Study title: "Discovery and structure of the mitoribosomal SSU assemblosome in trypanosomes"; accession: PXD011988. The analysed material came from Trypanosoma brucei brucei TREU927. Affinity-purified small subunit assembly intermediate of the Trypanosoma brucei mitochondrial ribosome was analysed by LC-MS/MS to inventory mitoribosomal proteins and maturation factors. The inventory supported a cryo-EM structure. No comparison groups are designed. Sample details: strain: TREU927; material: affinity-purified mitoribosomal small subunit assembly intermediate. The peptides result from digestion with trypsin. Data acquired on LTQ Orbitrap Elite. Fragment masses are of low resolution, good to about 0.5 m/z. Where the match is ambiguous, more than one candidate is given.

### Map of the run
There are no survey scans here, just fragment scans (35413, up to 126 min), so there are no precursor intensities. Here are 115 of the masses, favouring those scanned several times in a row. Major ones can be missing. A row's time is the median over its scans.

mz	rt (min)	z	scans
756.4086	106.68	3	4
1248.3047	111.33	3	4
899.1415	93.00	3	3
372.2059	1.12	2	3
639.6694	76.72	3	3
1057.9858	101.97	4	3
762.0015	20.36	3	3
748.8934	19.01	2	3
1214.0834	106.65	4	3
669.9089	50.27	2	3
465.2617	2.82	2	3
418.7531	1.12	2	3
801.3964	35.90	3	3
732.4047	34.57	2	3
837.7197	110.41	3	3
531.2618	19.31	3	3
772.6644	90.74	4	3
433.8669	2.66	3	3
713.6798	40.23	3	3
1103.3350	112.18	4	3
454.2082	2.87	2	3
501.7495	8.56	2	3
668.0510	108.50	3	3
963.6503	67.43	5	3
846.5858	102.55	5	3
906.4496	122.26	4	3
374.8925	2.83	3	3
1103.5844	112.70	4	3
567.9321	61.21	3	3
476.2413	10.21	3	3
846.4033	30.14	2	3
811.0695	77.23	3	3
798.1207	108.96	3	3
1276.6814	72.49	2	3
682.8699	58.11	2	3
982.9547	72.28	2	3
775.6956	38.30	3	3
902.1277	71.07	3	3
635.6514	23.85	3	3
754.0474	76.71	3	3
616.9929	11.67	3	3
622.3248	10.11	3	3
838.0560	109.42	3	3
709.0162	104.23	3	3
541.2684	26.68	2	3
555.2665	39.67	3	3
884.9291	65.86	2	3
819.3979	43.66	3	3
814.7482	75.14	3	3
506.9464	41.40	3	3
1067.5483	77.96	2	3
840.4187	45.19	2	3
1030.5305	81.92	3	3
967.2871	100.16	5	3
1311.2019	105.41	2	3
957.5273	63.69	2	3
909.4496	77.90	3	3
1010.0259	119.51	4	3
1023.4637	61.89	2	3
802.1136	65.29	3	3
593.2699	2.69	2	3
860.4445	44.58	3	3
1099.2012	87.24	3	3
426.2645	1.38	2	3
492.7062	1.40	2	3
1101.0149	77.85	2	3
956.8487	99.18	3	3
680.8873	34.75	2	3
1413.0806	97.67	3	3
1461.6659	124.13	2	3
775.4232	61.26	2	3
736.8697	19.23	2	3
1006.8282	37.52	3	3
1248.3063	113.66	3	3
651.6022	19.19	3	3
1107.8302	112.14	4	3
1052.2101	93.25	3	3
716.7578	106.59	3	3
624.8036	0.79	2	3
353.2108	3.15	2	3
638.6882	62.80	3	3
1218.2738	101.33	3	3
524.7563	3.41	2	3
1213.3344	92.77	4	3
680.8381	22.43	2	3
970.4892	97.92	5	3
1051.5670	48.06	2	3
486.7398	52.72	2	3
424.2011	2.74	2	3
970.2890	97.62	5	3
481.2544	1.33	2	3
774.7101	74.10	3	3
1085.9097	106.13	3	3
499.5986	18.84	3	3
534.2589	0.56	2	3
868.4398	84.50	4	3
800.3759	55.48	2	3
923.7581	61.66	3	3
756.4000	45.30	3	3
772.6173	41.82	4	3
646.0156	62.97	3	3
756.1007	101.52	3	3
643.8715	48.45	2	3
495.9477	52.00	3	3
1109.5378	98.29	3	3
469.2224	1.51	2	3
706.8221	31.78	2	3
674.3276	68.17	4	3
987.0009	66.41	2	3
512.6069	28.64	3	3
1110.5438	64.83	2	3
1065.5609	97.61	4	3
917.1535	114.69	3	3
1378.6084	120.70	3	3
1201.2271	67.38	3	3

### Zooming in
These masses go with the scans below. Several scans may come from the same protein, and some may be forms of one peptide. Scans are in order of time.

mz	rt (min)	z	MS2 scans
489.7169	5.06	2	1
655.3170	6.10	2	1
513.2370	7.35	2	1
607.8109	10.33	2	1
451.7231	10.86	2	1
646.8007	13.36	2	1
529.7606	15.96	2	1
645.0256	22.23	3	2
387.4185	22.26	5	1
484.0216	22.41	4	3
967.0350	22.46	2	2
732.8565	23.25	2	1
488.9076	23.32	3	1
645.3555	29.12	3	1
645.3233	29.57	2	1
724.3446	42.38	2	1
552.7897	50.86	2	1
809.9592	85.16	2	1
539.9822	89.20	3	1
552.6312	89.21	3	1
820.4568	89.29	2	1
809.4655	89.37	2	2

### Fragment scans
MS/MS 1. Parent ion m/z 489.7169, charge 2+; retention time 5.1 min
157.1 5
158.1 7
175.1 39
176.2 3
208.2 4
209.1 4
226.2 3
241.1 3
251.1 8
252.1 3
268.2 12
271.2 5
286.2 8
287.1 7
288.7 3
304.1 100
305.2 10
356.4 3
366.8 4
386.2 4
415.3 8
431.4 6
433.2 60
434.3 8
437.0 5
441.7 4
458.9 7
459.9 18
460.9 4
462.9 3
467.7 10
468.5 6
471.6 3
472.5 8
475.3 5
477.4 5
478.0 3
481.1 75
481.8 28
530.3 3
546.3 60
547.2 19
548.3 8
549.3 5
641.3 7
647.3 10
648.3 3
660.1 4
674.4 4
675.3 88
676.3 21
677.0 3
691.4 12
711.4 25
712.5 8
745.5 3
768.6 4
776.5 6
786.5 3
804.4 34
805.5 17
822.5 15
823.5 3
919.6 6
Possible sequences:
#1 [Gln->pyro-Glu]-QRYDEER 99%
Source protein: Ribosomal protein L9 domain-containing protein (Tb05.6E7.50, Q57UC5)
Peak identities:
y1-H2O 157.1
y1-NH3 158.1
y1 175.1
b2-NH3 251.1
b2 268.2
y2-H2O 286.2
y2 304.1
y3-H2O 415.3
b3 431.4
y3 433.2
prec-H2O^2 481.1
y4-H2O 530.3
b4 546.3
b4 isotope 547.2
y4 548.3
a5 647.3
b5 675.3
b5 isotope 676.3
y5 711.4
y5 isotope 712.5
b6 804.4
b6 isotope 805.5

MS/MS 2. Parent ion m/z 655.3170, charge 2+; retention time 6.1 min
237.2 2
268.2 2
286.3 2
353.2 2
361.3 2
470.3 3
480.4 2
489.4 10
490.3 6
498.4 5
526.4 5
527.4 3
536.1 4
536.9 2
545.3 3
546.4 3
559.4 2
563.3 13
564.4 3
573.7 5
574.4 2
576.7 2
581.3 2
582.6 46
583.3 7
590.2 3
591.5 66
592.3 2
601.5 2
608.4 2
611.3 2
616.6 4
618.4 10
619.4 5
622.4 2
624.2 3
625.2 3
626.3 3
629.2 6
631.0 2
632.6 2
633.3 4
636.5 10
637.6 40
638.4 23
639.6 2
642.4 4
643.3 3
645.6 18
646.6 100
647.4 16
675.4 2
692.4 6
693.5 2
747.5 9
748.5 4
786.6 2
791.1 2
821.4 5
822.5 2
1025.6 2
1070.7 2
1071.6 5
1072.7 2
Possible sequences:
#1 QRYDEERWK 99%
Source protein: Ribosomal protein L9 domain-containing protein (Tb05.6E7.50, Q57UC5)
Peak identities:
b2-NH3 268.2
y3 489.4
b4-H2O 545.3
b4 563.3
b4 isotope 564.4
b8^2 or y8-H2O^2 582.6
y8^2 591.5
y4 618.4
y4 isotope 619.4
prec-H2O^2 646.6
b5-NH3 675.4
b5 692.4
b5 isotope 693.5
y5 747.5
y5 isotope 748.5
b6 821.4
b6 isotope 822.5

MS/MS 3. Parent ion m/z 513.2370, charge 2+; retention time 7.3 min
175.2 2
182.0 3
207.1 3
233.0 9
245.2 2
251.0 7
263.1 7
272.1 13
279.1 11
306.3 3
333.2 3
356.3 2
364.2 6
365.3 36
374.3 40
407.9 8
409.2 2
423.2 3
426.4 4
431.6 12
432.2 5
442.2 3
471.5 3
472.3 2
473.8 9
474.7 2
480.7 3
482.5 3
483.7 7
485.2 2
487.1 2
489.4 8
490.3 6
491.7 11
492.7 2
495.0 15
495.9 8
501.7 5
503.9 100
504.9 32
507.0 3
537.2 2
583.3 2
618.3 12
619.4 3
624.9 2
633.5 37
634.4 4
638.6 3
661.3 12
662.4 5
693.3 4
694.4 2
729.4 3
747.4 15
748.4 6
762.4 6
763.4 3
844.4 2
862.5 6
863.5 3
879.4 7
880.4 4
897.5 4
Against scan 2, the neutral mass is about 284.16 Da lighter. The peaks in common include that scan's y3, y4 and y5. Moved by the same mass: that scan's b4 to 279.1 (b2 here), b5 to 407.9 (b3 here), b6 to 537.2 (b4 here).
Possible sequences:
#1 YDEERWK 99%
Source protein: Ribosomal protein L9 domain-containing protein (Tb05.6E7.50, Q57UC5)
Peak identities:
a2 251.0
b2 279.1
y2 333.2
y5-H2O^2 365.3
y5^2 374.3
b3 407.9
y3 489.4
prec-H2O^2 503.9
b4 537.2
y4 618.3
y4 isotope 619.4
b5 693.3
b5 isotope 694.4
y5-H2O 729.4
y5 747.4
y5 isotope 748.4
y6-H2O 844.4
b6 879.4
b6 isotope 880.4

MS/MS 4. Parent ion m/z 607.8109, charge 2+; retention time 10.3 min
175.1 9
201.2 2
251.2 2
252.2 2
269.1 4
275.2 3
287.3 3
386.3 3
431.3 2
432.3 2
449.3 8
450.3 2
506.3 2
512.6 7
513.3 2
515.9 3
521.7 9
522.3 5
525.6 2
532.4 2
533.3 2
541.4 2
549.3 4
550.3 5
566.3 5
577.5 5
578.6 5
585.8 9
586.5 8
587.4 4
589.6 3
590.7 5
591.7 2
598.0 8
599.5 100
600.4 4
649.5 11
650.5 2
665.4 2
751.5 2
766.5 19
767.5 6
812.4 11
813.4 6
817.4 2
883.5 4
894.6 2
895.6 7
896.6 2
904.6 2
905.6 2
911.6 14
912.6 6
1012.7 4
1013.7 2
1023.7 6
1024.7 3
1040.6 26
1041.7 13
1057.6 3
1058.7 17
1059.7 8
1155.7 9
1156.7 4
Possible sequences:
#1 RYETVYVER 99%
Source protein: Ribosomal protein L9 domain-containing protein (Tb05.6E7.50, Q57UC5)
Peak identities:
y1 175.1
y2-NH3 287.3
y3-NH3 386.3
b3 449.3
b3 isotope 450.3
y4-NH3 549.3
b4 550.3
y4 566.3
b5 649.5
b5 isotope 650.5
y5 665.4
y6 766.5
y6 isotope 767.5
b6 812.4
b6 isotope 813.4
b7-NH3 894.6
y7 895.6
y7 isotope 896.6
b7 911.6
b7 isotope 912.6
a8 1012.7
b8-NH3 1023.7
b8-NH3 isotope 1024.7
b8 1040.6
b8 isotope 1041.7
y8 1058.7
y8 isotope 1059.7

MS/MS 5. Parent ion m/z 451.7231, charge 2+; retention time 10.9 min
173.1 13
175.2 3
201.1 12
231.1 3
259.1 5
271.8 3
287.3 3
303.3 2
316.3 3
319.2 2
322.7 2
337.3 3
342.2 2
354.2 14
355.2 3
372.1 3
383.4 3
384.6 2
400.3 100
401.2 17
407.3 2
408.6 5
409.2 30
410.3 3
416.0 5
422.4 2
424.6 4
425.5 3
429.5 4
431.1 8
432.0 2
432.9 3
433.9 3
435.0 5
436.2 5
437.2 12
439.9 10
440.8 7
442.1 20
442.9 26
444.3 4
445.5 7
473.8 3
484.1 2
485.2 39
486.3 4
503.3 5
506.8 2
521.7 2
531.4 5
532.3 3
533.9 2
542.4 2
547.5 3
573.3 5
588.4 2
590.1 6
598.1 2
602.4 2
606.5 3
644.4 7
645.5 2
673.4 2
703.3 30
Possible sequences:
#1 EELMPQR 98%
Source protein: Ribosomal protein L9 domain-containing protein (Tb05.6E7.50, Q57UC5)
Peak identities:
y1 175.2
a2 231.1
b2 259.1
y2 303.3
b3-H2O 354.2
b3-H2O isotope 355.2
y3 400.3
y3 isotope 401.2
prec-H2O^2 442.9
b4-H2O 485.2
b4-H2O isotope 486.3
b4 503.3
y4 531.4
y5 644.4
y5 isotope 645.5

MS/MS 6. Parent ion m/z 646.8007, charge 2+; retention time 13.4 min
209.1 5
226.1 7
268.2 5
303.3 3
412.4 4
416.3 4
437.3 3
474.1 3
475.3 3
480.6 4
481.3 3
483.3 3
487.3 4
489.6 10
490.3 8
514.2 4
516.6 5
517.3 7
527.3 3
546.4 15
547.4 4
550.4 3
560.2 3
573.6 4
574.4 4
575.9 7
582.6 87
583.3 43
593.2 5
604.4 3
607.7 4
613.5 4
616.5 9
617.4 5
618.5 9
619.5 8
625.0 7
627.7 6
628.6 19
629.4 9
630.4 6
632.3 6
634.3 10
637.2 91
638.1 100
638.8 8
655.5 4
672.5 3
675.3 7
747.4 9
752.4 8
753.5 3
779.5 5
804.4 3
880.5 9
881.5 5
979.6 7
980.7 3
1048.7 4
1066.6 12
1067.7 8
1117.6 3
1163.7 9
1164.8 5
Against scan 2, this peptide measures about 17.03 Da lighter. The peaks in common include that scan's y4 and y5. Shifted by that mass: scan 2's b4 to 546.4, b6 to 804.4.
Possible sequences:
#1 [Gln->pyro-Glu]-QRYDEERWK 85%
Source protein: Ribosomal protein L9 domain-containing protein (Tb05.6E7.50, Q57UC5)
Peak identities:
b2 268.2
b4 546.4
b4 isotope 547.4
y8-H2O^2 582.6
y4 618.5
prec-H2O^2 638.1
y5 747.4
b6 804.4
y8-H2O 1163.7
y8-H2O isotope 1164.8

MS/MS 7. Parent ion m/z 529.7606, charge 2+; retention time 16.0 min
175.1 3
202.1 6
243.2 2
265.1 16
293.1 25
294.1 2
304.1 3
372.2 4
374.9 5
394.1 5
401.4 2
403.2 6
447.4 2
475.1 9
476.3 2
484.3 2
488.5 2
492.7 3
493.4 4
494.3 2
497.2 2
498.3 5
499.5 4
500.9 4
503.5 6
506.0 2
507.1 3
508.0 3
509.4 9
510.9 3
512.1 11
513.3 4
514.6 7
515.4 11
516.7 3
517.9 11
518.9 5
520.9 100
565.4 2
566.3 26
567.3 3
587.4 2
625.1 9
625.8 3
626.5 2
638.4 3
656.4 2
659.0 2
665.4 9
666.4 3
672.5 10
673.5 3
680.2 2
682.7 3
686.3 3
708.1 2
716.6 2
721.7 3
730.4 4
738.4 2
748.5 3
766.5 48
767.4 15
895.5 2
Against scan 4, this peptide measures about 156.10 Da lighter. Recurring here: that scan's y1, y4, y5, y6 and y7. Shifted by that mass: that scan's b3 to 293.1 (b2 here), b4 to 394.1 (b3 here).
Possible sequences:
#1 YETVYVER 99%
Source protein: Ribosomal protein L9 domain-containing protein (Tb05.6E7.50, Q57UC5)
Peak identities:
y1 175.1
a2 265.1
b2 293.1
y2 304.1
b3 394.1
y3 403.2
b4-H2O 475.1
b4-H2O isotope 476.3
prec-H2O^2 520.9
y4 566.3
y4 isotope 567.3
b5-H2O 638.4
y5 665.4
y5 isotope 666.4
y6-H2O 748.5
y6 766.5
y6 isotope 767.4
y7 895.5

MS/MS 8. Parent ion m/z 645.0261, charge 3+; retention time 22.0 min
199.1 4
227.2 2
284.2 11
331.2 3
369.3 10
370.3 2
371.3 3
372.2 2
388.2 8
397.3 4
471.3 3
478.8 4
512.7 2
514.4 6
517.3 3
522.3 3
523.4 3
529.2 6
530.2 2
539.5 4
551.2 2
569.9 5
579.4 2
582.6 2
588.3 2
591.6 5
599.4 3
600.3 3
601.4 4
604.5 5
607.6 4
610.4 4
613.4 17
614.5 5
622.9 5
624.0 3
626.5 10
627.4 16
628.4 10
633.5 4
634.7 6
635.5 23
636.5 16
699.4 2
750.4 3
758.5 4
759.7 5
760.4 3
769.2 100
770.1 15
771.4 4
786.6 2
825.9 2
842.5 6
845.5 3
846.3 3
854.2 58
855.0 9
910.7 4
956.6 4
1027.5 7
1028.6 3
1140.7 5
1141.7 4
Possible sequences:
#1 LLGLPVVNHHTHEEIPK 90%
Source protein: Ribosomal protein L9 domain-containing protein (Tb05.6E7.50, Q57UC5)
Peak identities:
b3 284.2
a4 369.3
b4 397.3
y13^2 769.2
y15^2 854.2
y16^2 910.7

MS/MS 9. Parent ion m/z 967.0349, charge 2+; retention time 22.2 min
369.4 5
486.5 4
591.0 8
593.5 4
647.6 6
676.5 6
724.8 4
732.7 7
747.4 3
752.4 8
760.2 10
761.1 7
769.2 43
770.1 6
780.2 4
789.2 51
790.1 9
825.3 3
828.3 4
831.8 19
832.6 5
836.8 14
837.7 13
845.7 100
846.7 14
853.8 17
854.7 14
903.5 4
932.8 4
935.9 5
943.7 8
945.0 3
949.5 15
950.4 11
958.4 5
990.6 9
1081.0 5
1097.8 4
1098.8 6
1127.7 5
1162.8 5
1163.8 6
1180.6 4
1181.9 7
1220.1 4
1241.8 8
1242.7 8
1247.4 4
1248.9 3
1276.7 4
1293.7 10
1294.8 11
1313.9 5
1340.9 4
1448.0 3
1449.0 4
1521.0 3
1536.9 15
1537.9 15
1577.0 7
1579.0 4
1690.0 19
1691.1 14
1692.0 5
Possible sequences:
#1 LLGLPVVNHHTHEEIPK 99%
Source protein: Ribosomal protein L9 domain-containing protein (Tb05.6E7.50, Q57UC5)
Peak identities:
a4 369.4
y4 486.5
b6 593.5
y6 752.4
y13-H2O^2 760.2
y13^2 769.2
b14^2 789.2
b15^2 845.7
y7 853.8
b9 943.7
prec-H2O^2 958.4
y8 990.6
y9 1127.7
b11-H2O 1163.8
b11 1181.9
y10 1241.8
y10 isotope 1242.7
y11 1340.9
b13 1448.0
b13 isotope 1449.0
y13 1536.9
y13 isotope 1537.9
b14 1577.0
b15 1690.0
b15 isotope 1691.1

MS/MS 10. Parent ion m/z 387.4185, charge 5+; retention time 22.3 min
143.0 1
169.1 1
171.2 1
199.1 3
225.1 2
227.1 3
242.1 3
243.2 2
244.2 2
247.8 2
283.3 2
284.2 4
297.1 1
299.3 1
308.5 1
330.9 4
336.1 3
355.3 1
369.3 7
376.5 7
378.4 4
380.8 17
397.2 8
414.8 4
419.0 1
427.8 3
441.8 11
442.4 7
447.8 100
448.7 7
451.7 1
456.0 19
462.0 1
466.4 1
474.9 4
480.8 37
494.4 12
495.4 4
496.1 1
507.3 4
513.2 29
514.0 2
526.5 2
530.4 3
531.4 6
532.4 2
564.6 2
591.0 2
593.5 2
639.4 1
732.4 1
Possible sequences:
#1 LLGLPVVNHHTHEEIPK 99%
Source protein: Ribosomal protein L9 domain-containing protein (Tb05.6E7.50, Q57UC5)
Peak identities:
y2 244.2
b3 284.2
b4 397.2
y11-H2O^3 441.8
y11^3 447.8
y12^3 480.8
b5 494.4
b5 isotope 495.4
y13^3 513.2

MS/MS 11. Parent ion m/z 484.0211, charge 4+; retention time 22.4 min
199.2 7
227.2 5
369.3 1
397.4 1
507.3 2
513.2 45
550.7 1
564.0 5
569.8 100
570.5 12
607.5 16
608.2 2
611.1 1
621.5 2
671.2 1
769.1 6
Possible sequences:
#1 LLGLPVVNHHTHEEIPK 90%
Source protein: Ribosomal protein L9 domain-containing protein (Tb05.6E7.50, Q57UC5)
Peak identities:
a2 199.2
y13^3 513.2
y15^3 569.8
y16^3 607.5
y13^2 769.1

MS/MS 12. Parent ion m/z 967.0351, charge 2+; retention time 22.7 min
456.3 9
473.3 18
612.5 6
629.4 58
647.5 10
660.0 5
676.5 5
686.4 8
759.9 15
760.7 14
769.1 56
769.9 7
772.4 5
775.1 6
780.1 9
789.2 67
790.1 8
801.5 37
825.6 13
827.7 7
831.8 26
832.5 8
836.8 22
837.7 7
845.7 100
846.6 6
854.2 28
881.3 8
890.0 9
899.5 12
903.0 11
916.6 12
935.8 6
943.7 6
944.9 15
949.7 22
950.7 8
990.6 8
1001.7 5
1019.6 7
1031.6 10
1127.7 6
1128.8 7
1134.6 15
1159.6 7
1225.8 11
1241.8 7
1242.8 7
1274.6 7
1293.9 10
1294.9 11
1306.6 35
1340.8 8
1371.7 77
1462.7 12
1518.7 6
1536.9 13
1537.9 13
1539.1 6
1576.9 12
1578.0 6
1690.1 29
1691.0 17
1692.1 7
The same precursor as scan 9. Shared peaks include scan 9's b15, b15^2, y8, y9, y10, y11, y13 and y13^2.
Possible sequences:
#1 LLGLPVVNHHTHEEIPK 99%
Source protein: Ribosomal protein L9 domain-containing protein (Tb05.6E7.50, Q57UC5)
Peak identities:
y10-H2O^2 612.5
b12^2 660.0
y13^2 769.1
b14^2 789.2
y14^2 825.6
b15^2 845.7
y15^2 854.2
b9 943.7
y8 990.6
y9 1127.7
y10 1241.8
y11 1340.8
y13-H2O 1518.7
y13 1536.9
y13 isotope 1537.9
b14 1576.9
b14 isotope 1578.0
b15 1690.1
b15 isotope 1691.0

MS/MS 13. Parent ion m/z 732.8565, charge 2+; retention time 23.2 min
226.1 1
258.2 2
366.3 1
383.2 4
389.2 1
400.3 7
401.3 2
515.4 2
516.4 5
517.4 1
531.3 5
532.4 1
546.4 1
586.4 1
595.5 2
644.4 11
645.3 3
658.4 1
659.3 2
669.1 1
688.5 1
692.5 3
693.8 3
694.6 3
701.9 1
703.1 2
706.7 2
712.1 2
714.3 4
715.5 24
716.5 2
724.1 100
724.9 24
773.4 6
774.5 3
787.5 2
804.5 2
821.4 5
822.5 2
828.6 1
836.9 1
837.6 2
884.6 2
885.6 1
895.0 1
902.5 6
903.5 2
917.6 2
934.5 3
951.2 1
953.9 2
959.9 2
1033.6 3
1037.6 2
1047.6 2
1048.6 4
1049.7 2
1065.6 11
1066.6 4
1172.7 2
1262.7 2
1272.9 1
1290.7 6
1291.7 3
Relative to scan 5, the neutral mass is about 562.27 Da heavier. Recurring here: that scan's y3, y4 and y5. Moved by the same mass: that scan's b2 to 821.4 (b6 here), b4 to 1065.6 (b8 here).
Possible sequences:
#1 QFMREELMPQR 99%
Source protein: Ribosomal protein L9 domain-containing protein (Tb05.6E7.50, Q57UC5)
Peak identities:
y3-NH3 383.2
y3 400.3
y3 isotope 401.3
y4 531.3
y4 isotope 532.4
y9^2 595.5
y5 644.4
y5 isotope 645.3
b5 692.5
prec-H2O^2 724.1
y6 773.4
y6 isotope 774.5
b6-NH3 804.5
b6 821.4
b6 isotope 822.5
y7-H2O 884.6
y7-H2O isotope 885.6
y7 902.5
y7 isotope 903.5
b7 934.5
b8-H2O 1047.6
b8-NH3 1048.6
b8-NH3 isotope 1049.7
b8 1065.6
b8 isotope 1066.6
b10 1290.7
b10 isotope 1291.7

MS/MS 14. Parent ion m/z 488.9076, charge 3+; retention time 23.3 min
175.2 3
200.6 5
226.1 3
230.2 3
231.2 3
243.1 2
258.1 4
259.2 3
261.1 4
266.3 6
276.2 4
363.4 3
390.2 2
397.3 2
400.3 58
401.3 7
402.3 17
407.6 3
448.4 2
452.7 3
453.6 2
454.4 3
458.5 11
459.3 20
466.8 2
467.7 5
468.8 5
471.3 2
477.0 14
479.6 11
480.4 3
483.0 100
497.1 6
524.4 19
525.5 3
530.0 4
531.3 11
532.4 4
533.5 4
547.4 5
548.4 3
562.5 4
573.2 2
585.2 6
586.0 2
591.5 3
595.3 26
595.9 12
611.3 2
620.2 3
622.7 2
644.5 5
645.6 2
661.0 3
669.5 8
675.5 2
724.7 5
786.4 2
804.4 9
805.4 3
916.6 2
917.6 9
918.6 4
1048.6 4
Same neutral mass as scan 13, at another charge and at about the same time. Shared peaks include that scan's y3, y4, y5 and y9^2.
Possible sequences:
#1 QFMREELMPQR 99%
Source protein: Ribosomal protein L9 domain-containing protein (Tb05.6E7.50, Q57UC5)
Peak identities:
y1 175.2
b2-H2O 258.1
b2 276.2
b3-NH3 390.2
y3 400.3
y3 isotope 401.3
b6-H2O^2 402.3
b7^2 467.7
prec-H2O^3 483.0
b8-H2O^2 524.4
y8^2 530.0
y4 531.3
y4 isotope 532.4
b8^2 533.5
y9^2 595.3
y5 644.5
y5 isotope 645.6
b6-NH3 804.4
b6-NH3 isotope 805.4

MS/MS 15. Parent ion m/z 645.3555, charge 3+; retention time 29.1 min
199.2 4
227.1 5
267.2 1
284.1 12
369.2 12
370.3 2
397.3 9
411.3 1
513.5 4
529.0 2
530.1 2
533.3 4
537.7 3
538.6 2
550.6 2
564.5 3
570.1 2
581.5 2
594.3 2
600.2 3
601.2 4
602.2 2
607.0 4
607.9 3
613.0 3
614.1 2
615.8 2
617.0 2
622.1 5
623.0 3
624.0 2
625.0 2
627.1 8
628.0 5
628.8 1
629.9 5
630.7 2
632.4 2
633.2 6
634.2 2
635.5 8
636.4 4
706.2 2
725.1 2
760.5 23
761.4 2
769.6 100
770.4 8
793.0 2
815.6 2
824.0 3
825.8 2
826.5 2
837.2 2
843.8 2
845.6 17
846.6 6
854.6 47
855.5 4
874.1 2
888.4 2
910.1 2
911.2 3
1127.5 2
Against scan 8, the neutral mass is about 0.99 Da heavier. Shared peaks include that scan's b3, b4, y13^2 and y15^2.
Possible sequences:
#1 LLGLPVVN[Deamidated]HHTHEEIPK 90%
Source protein: Ribosomal protein L9 domain-containing protein (Tb05.6E7.50, Q57UC5)
Peak identities:
b3 284.1
a4 369.2
b4 397.3
y13^3 513.5
y15^3 570.1
y10^2 622.1
y13-H2O^2 760.5
y13^2 769.6
y15-H2O^2 or b15^2 845.6
y15^2 854.6
y16^2 911.2

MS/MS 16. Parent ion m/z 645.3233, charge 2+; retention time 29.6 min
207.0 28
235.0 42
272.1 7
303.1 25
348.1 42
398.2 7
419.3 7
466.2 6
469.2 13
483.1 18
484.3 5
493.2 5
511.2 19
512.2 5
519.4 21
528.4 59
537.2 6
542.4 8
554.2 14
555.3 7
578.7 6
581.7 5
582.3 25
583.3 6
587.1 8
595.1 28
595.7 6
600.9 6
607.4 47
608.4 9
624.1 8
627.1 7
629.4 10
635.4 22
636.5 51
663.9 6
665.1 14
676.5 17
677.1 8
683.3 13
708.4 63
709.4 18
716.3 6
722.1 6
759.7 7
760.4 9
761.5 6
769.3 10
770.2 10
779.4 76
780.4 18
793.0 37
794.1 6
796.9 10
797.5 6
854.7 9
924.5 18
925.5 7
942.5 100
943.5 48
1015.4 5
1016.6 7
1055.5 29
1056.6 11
Possible sequences:
#1 YAIYATPEAYK 99%
Source protein: Ribosomal protein L9 domain-containing protein (Tb05.6E7.50, Q57UC5)
Peak identities:
b2 235.0
b3 348.1
b4 511.2
b4 isotope 512.2
y9-H2O^2 519.4
y9^2 528.4
b5 582.3
b5 isotope 583.3
y5 607.4
y5 isotope 608.4
prec-H2O^2 636.5
b6 683.3
y6 708.4
y6 isotope 709.4
y7 779.4
b7 780.4
y8-H2O 924.5
y8 942.5
y8 isotope 943.5
y9 1055.5
y9 isotope 1056.6

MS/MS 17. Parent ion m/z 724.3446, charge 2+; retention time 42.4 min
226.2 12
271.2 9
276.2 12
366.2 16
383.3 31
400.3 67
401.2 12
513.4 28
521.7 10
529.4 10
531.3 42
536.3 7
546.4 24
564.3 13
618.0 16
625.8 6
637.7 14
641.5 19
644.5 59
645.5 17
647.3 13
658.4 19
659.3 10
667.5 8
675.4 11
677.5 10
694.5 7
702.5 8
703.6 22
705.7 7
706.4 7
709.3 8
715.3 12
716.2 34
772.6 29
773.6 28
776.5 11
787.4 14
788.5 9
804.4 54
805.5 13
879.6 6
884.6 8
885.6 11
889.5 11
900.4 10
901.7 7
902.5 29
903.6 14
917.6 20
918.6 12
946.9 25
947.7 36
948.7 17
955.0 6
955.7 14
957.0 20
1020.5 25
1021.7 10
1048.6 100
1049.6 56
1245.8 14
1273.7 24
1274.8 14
Against scan 13, this peptide measures about 17.02 Da lighter. Shared peaks include scan 13's y3, y4, y5 and y7. Moved by the same mass: scan 13's b5 to 675.4, b6 to 804.4, b7 to 917.6, b8 to 1048.6, b10 to 1273.7.
Possible sequences:
#1 [Gln->pyro-Glu]-QFMREELMPQR 99%
Source protein: Ribosomal protein L9 domain-containing protein (Tb05.6E7.50, Q57UC5)
Peak identities:
y3-NH3 383.3
y3 400.3
y3 isotope 401.2
y4-H2O 513.4
b4-NH3 529.4
y4 531.3
b4 546.4
y5 644.5
y5 isotope 645.5
b5-NH3 658.4
b5-NH3 isotope 659.3
b5 675.4
b6-NH3 787.4
b6-NH3 isotope 788.5
b6 804.4
b6 isotope 805.5
y7-H2O 884.6
a7 889.5
b7-NH3 900.4
y7 902.5
y7 isotope 903.6
b7 917.6
b7 isotope 918.6
a8 1020.5
b8 1048.6
b8 isotope 1049.6
b10 1273.7
b10 isotope 1274.8

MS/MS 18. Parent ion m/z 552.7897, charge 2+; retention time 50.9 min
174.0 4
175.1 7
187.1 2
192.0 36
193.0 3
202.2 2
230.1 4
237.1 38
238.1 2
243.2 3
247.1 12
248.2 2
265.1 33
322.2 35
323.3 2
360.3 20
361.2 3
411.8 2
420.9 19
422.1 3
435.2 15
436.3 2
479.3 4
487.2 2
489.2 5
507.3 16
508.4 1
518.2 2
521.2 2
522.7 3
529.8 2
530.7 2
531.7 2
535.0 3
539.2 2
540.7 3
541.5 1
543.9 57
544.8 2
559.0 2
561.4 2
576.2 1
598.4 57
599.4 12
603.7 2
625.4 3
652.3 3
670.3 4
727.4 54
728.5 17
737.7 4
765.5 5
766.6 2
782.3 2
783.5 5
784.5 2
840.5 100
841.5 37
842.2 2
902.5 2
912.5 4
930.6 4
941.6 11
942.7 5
Possible sequences:
#1 YTIEYLFR 99%
Source protein: Ribosomal protein L9 domain-containing protein (Tb05.6E7.50, Q57UC5)
Peak identities:
y1 175.1
a2 237.1
b2-H2O 247.1
b2 265.1
y2 322.2
b3-H2O 360.3
y6^2 420.9
y3 435.2
y3 isotope 436.3
a4 479.3
b4-H2O 489.2
b4 507.3
b4 isotope 508.4
prec-H2O^2 543.9
y4 598.4
y4 isotope 599.4
b5-H2O 652.3
b5 670.3
y5 727.4
y5 isotope 728.5
b6-H2O 765.5
b6-H2O isotope 766.6
b6 783.5
b6 isotope 784.5
y6 840.5
y6 isotope 841.5
b7-H2O 912.5
b7 930.6
y7 941.6
y7 isotope 942.7

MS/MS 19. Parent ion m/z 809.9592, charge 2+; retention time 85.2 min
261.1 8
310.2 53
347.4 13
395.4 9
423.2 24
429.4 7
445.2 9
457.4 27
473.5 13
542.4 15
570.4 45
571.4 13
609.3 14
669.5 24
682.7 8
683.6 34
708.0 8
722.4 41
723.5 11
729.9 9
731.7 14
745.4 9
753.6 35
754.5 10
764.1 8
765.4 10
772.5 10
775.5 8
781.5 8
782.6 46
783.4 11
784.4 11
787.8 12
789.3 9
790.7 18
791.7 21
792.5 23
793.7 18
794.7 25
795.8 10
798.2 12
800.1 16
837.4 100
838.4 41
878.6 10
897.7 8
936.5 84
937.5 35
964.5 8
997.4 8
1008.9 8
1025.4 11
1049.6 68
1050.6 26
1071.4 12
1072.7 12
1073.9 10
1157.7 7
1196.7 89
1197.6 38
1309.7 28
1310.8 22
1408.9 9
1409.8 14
Possible sequences:
#1 IPVIFLVN[Deamidated]LFDEAK 99%
Source protein: Ribosomal protein L9 domain-containing protein (Tb05.6E7.50, Q57UC5)
Peak identities:
b3 310.2
a4 395.4
b4 423.2
y4-NH3 445.2
a5 542.4
b5 570.4
b5 isotope 571.4
y5 609.3
b6 683.6
y6 722.4
y6 isotope 723.5
y13^2 753.6
b7 782.6
b7 isotope 783.4
y7 837.4
y7 isotope 838.4
b8 897.7
y8 936.5
y8 isotope 937.5
y9 1049.6
y9 isotope 1050.6
b10 1157.7
y10 1196.7
y10 isotope 1197.6
y11 1309.7
y11 isotope 1310.8

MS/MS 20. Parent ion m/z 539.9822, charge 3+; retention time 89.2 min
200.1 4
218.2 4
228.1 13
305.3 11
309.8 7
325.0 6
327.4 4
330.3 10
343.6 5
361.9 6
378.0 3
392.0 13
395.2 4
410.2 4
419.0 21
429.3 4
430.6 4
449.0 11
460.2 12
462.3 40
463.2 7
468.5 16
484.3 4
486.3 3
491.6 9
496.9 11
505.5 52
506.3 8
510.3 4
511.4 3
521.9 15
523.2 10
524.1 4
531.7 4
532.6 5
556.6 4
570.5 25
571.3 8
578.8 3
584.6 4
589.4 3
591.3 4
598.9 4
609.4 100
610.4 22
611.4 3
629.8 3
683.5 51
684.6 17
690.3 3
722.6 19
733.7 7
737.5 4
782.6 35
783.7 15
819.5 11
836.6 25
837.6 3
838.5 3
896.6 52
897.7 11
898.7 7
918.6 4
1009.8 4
Against scan 19, this peptide measures about 0.98 Da lighter. The peaks in common include that scan's b5, b6, b7, y5 and y6.
Possible sequences:
#1 IPVIFLVNLFDEAK 99%
Source protein: Ribosomal protein L9 domain-containing protein (Tb05.6E7.50, Q57UC5)
Peak identities:
y2 218.2
y5^2 305.3
y3-NH3 330.3
y6^2 361.9
b7^2 392.0
y7^2 419.0
b8^2 449.0
y4 462.3
y4 isotope 463.2
y8^2 468.5
b9^2 505.5
b5 570.5
b5 isotope 571.3
y5-H2O 591.3
y5 609.4
y5 isotope 610.4
b6 683.5
b6 isotope 684.6
y6 722.6
b7 782.6
b7 isotope 783.7
y7-NH3 819.5
y7 836.6
y7 isotope 837.6
b8 896.6
b8 isotope 897.7
y8-NH3 918.6
b9 1009.8

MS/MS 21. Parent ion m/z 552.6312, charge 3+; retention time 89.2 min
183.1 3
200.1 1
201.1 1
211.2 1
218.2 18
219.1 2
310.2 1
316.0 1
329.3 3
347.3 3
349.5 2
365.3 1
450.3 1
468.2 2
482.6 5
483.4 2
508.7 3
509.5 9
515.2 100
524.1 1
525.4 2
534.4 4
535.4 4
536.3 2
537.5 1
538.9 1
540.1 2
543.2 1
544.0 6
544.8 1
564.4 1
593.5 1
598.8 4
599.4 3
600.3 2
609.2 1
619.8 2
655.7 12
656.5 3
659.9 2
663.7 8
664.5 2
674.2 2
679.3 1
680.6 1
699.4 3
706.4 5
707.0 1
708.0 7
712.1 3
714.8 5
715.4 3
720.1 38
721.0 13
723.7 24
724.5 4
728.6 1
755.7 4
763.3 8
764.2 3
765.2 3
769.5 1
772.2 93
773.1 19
Possible sequences: no confident match

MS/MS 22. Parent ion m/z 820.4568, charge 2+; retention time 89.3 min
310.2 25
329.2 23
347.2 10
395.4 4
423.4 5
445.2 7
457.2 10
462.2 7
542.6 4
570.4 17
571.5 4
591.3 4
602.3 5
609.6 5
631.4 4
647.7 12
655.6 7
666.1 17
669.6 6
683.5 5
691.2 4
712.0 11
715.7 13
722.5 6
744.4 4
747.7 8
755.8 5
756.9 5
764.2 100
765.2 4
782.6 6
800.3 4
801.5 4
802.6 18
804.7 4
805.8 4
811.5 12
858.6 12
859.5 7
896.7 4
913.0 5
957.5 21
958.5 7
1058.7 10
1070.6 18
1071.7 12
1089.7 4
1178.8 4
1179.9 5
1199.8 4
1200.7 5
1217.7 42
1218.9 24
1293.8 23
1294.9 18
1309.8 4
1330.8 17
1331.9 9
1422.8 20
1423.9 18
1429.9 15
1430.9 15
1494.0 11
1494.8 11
Possible sequences: unassigned

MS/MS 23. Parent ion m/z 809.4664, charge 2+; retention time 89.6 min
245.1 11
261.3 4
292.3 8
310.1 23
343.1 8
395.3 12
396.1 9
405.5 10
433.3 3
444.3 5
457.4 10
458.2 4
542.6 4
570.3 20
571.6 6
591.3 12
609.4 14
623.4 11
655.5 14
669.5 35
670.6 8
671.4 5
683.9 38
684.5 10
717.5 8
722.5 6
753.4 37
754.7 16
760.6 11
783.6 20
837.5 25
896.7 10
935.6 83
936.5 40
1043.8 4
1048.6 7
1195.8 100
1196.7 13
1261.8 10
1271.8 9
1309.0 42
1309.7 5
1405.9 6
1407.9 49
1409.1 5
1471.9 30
Same neutral mass as scan 20, at another charge and at about the same time. Recurring here: that scan's b5, b6, b8, y5 and y6.
Possible sequences:
#1 IPVIFLVNLFDEAK 99%
Source protein: Ribosomal protein L9 domain-containing protein (Tb05.6E7.50, Q57UC5)
Peak identities:
b3-H2O 292.3
b3 310.1
a4 395.3
b4-H2O 405.5
y4-H2O 444.3
a5 542.6
b5 570.3
y5-H2O 591.3
y5 609.4
a6 655.5
b6 683.9
y6 722.5
y13^2 753.4
a7 754.7
b8 896.7
y8 935.6
y8 isotope 936.5
y9 1048.6
y10 1195.8
y10 isotope 1196.7
b11 1271.8
y11 1309.0
y12 1407.9
y12 isotope 1409.1
b13 1471.9

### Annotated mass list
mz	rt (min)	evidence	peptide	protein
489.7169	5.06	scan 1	[Gln->pyro-Glu]-QRYDEER	Tb05.6E7.50
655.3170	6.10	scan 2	QRYDEERWK	Tb05.6E7.50
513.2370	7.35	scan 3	YDEERWK	Tb05.6E7.50
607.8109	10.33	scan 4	RYETVYVER	Tb05.6E7.50
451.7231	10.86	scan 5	EELMPQR	Tb05.6E7.50
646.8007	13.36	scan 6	[Gln->pyro-Glu]-QRYDEERWK	Tb05.6E7.50
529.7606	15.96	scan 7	YETVYVER	Tb05.6E7.50
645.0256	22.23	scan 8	LLGLPVVNHHTHEEIPK	Tb05.6E7.50
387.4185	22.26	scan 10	LLGLPVVNHHTHEEIPK	Tb05.6E7.50
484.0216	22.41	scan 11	LLGLPVVNHHTHEEIPK	Tb05.6E7.50
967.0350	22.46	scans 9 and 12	LLGLPVVNHHTHEEIPK	Tb05.6E7.50
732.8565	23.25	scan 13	QFMREELMPQR	Tb05.6E7.50
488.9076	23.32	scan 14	QFMREELMPQR	Tb05.6E7.50
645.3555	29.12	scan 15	LLGLPVVN[Deamidated]HHTHEEIPK	Tb05.6E7.50
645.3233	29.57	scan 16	YAIYATPEAYK	Tb05.6E7.50
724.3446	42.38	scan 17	[Gln->pyro-Glu]-QFMREELMPQR	Tb05.6E7.50
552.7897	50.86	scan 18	YTIEYLFR	Tb05.6E7.50
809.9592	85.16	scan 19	IPVIFLVN[Deamidated]LFDEAK	Tb05.6E7.50
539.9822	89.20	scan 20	IPVIFLVNLFDEAK	Tb05.6E7.50
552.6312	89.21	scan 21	no label	-
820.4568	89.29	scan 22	no label	-
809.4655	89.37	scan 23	IPVIFLVNLFDEAK	Tb05.6E7.50

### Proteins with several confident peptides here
- Scans 1, 2, 3, 4, 5, 6, 7, 8, 9, 10, 11, 12, 13, 14, 15, 16, 17, 18, 19, 20 and 23: 11 peptides of Ribosomal protein L9 domain-containing protein (Tb05.6E7.50, Q57UC5). These scans cover residues 113-126, 133-180 and 192-208 of its 263 residues.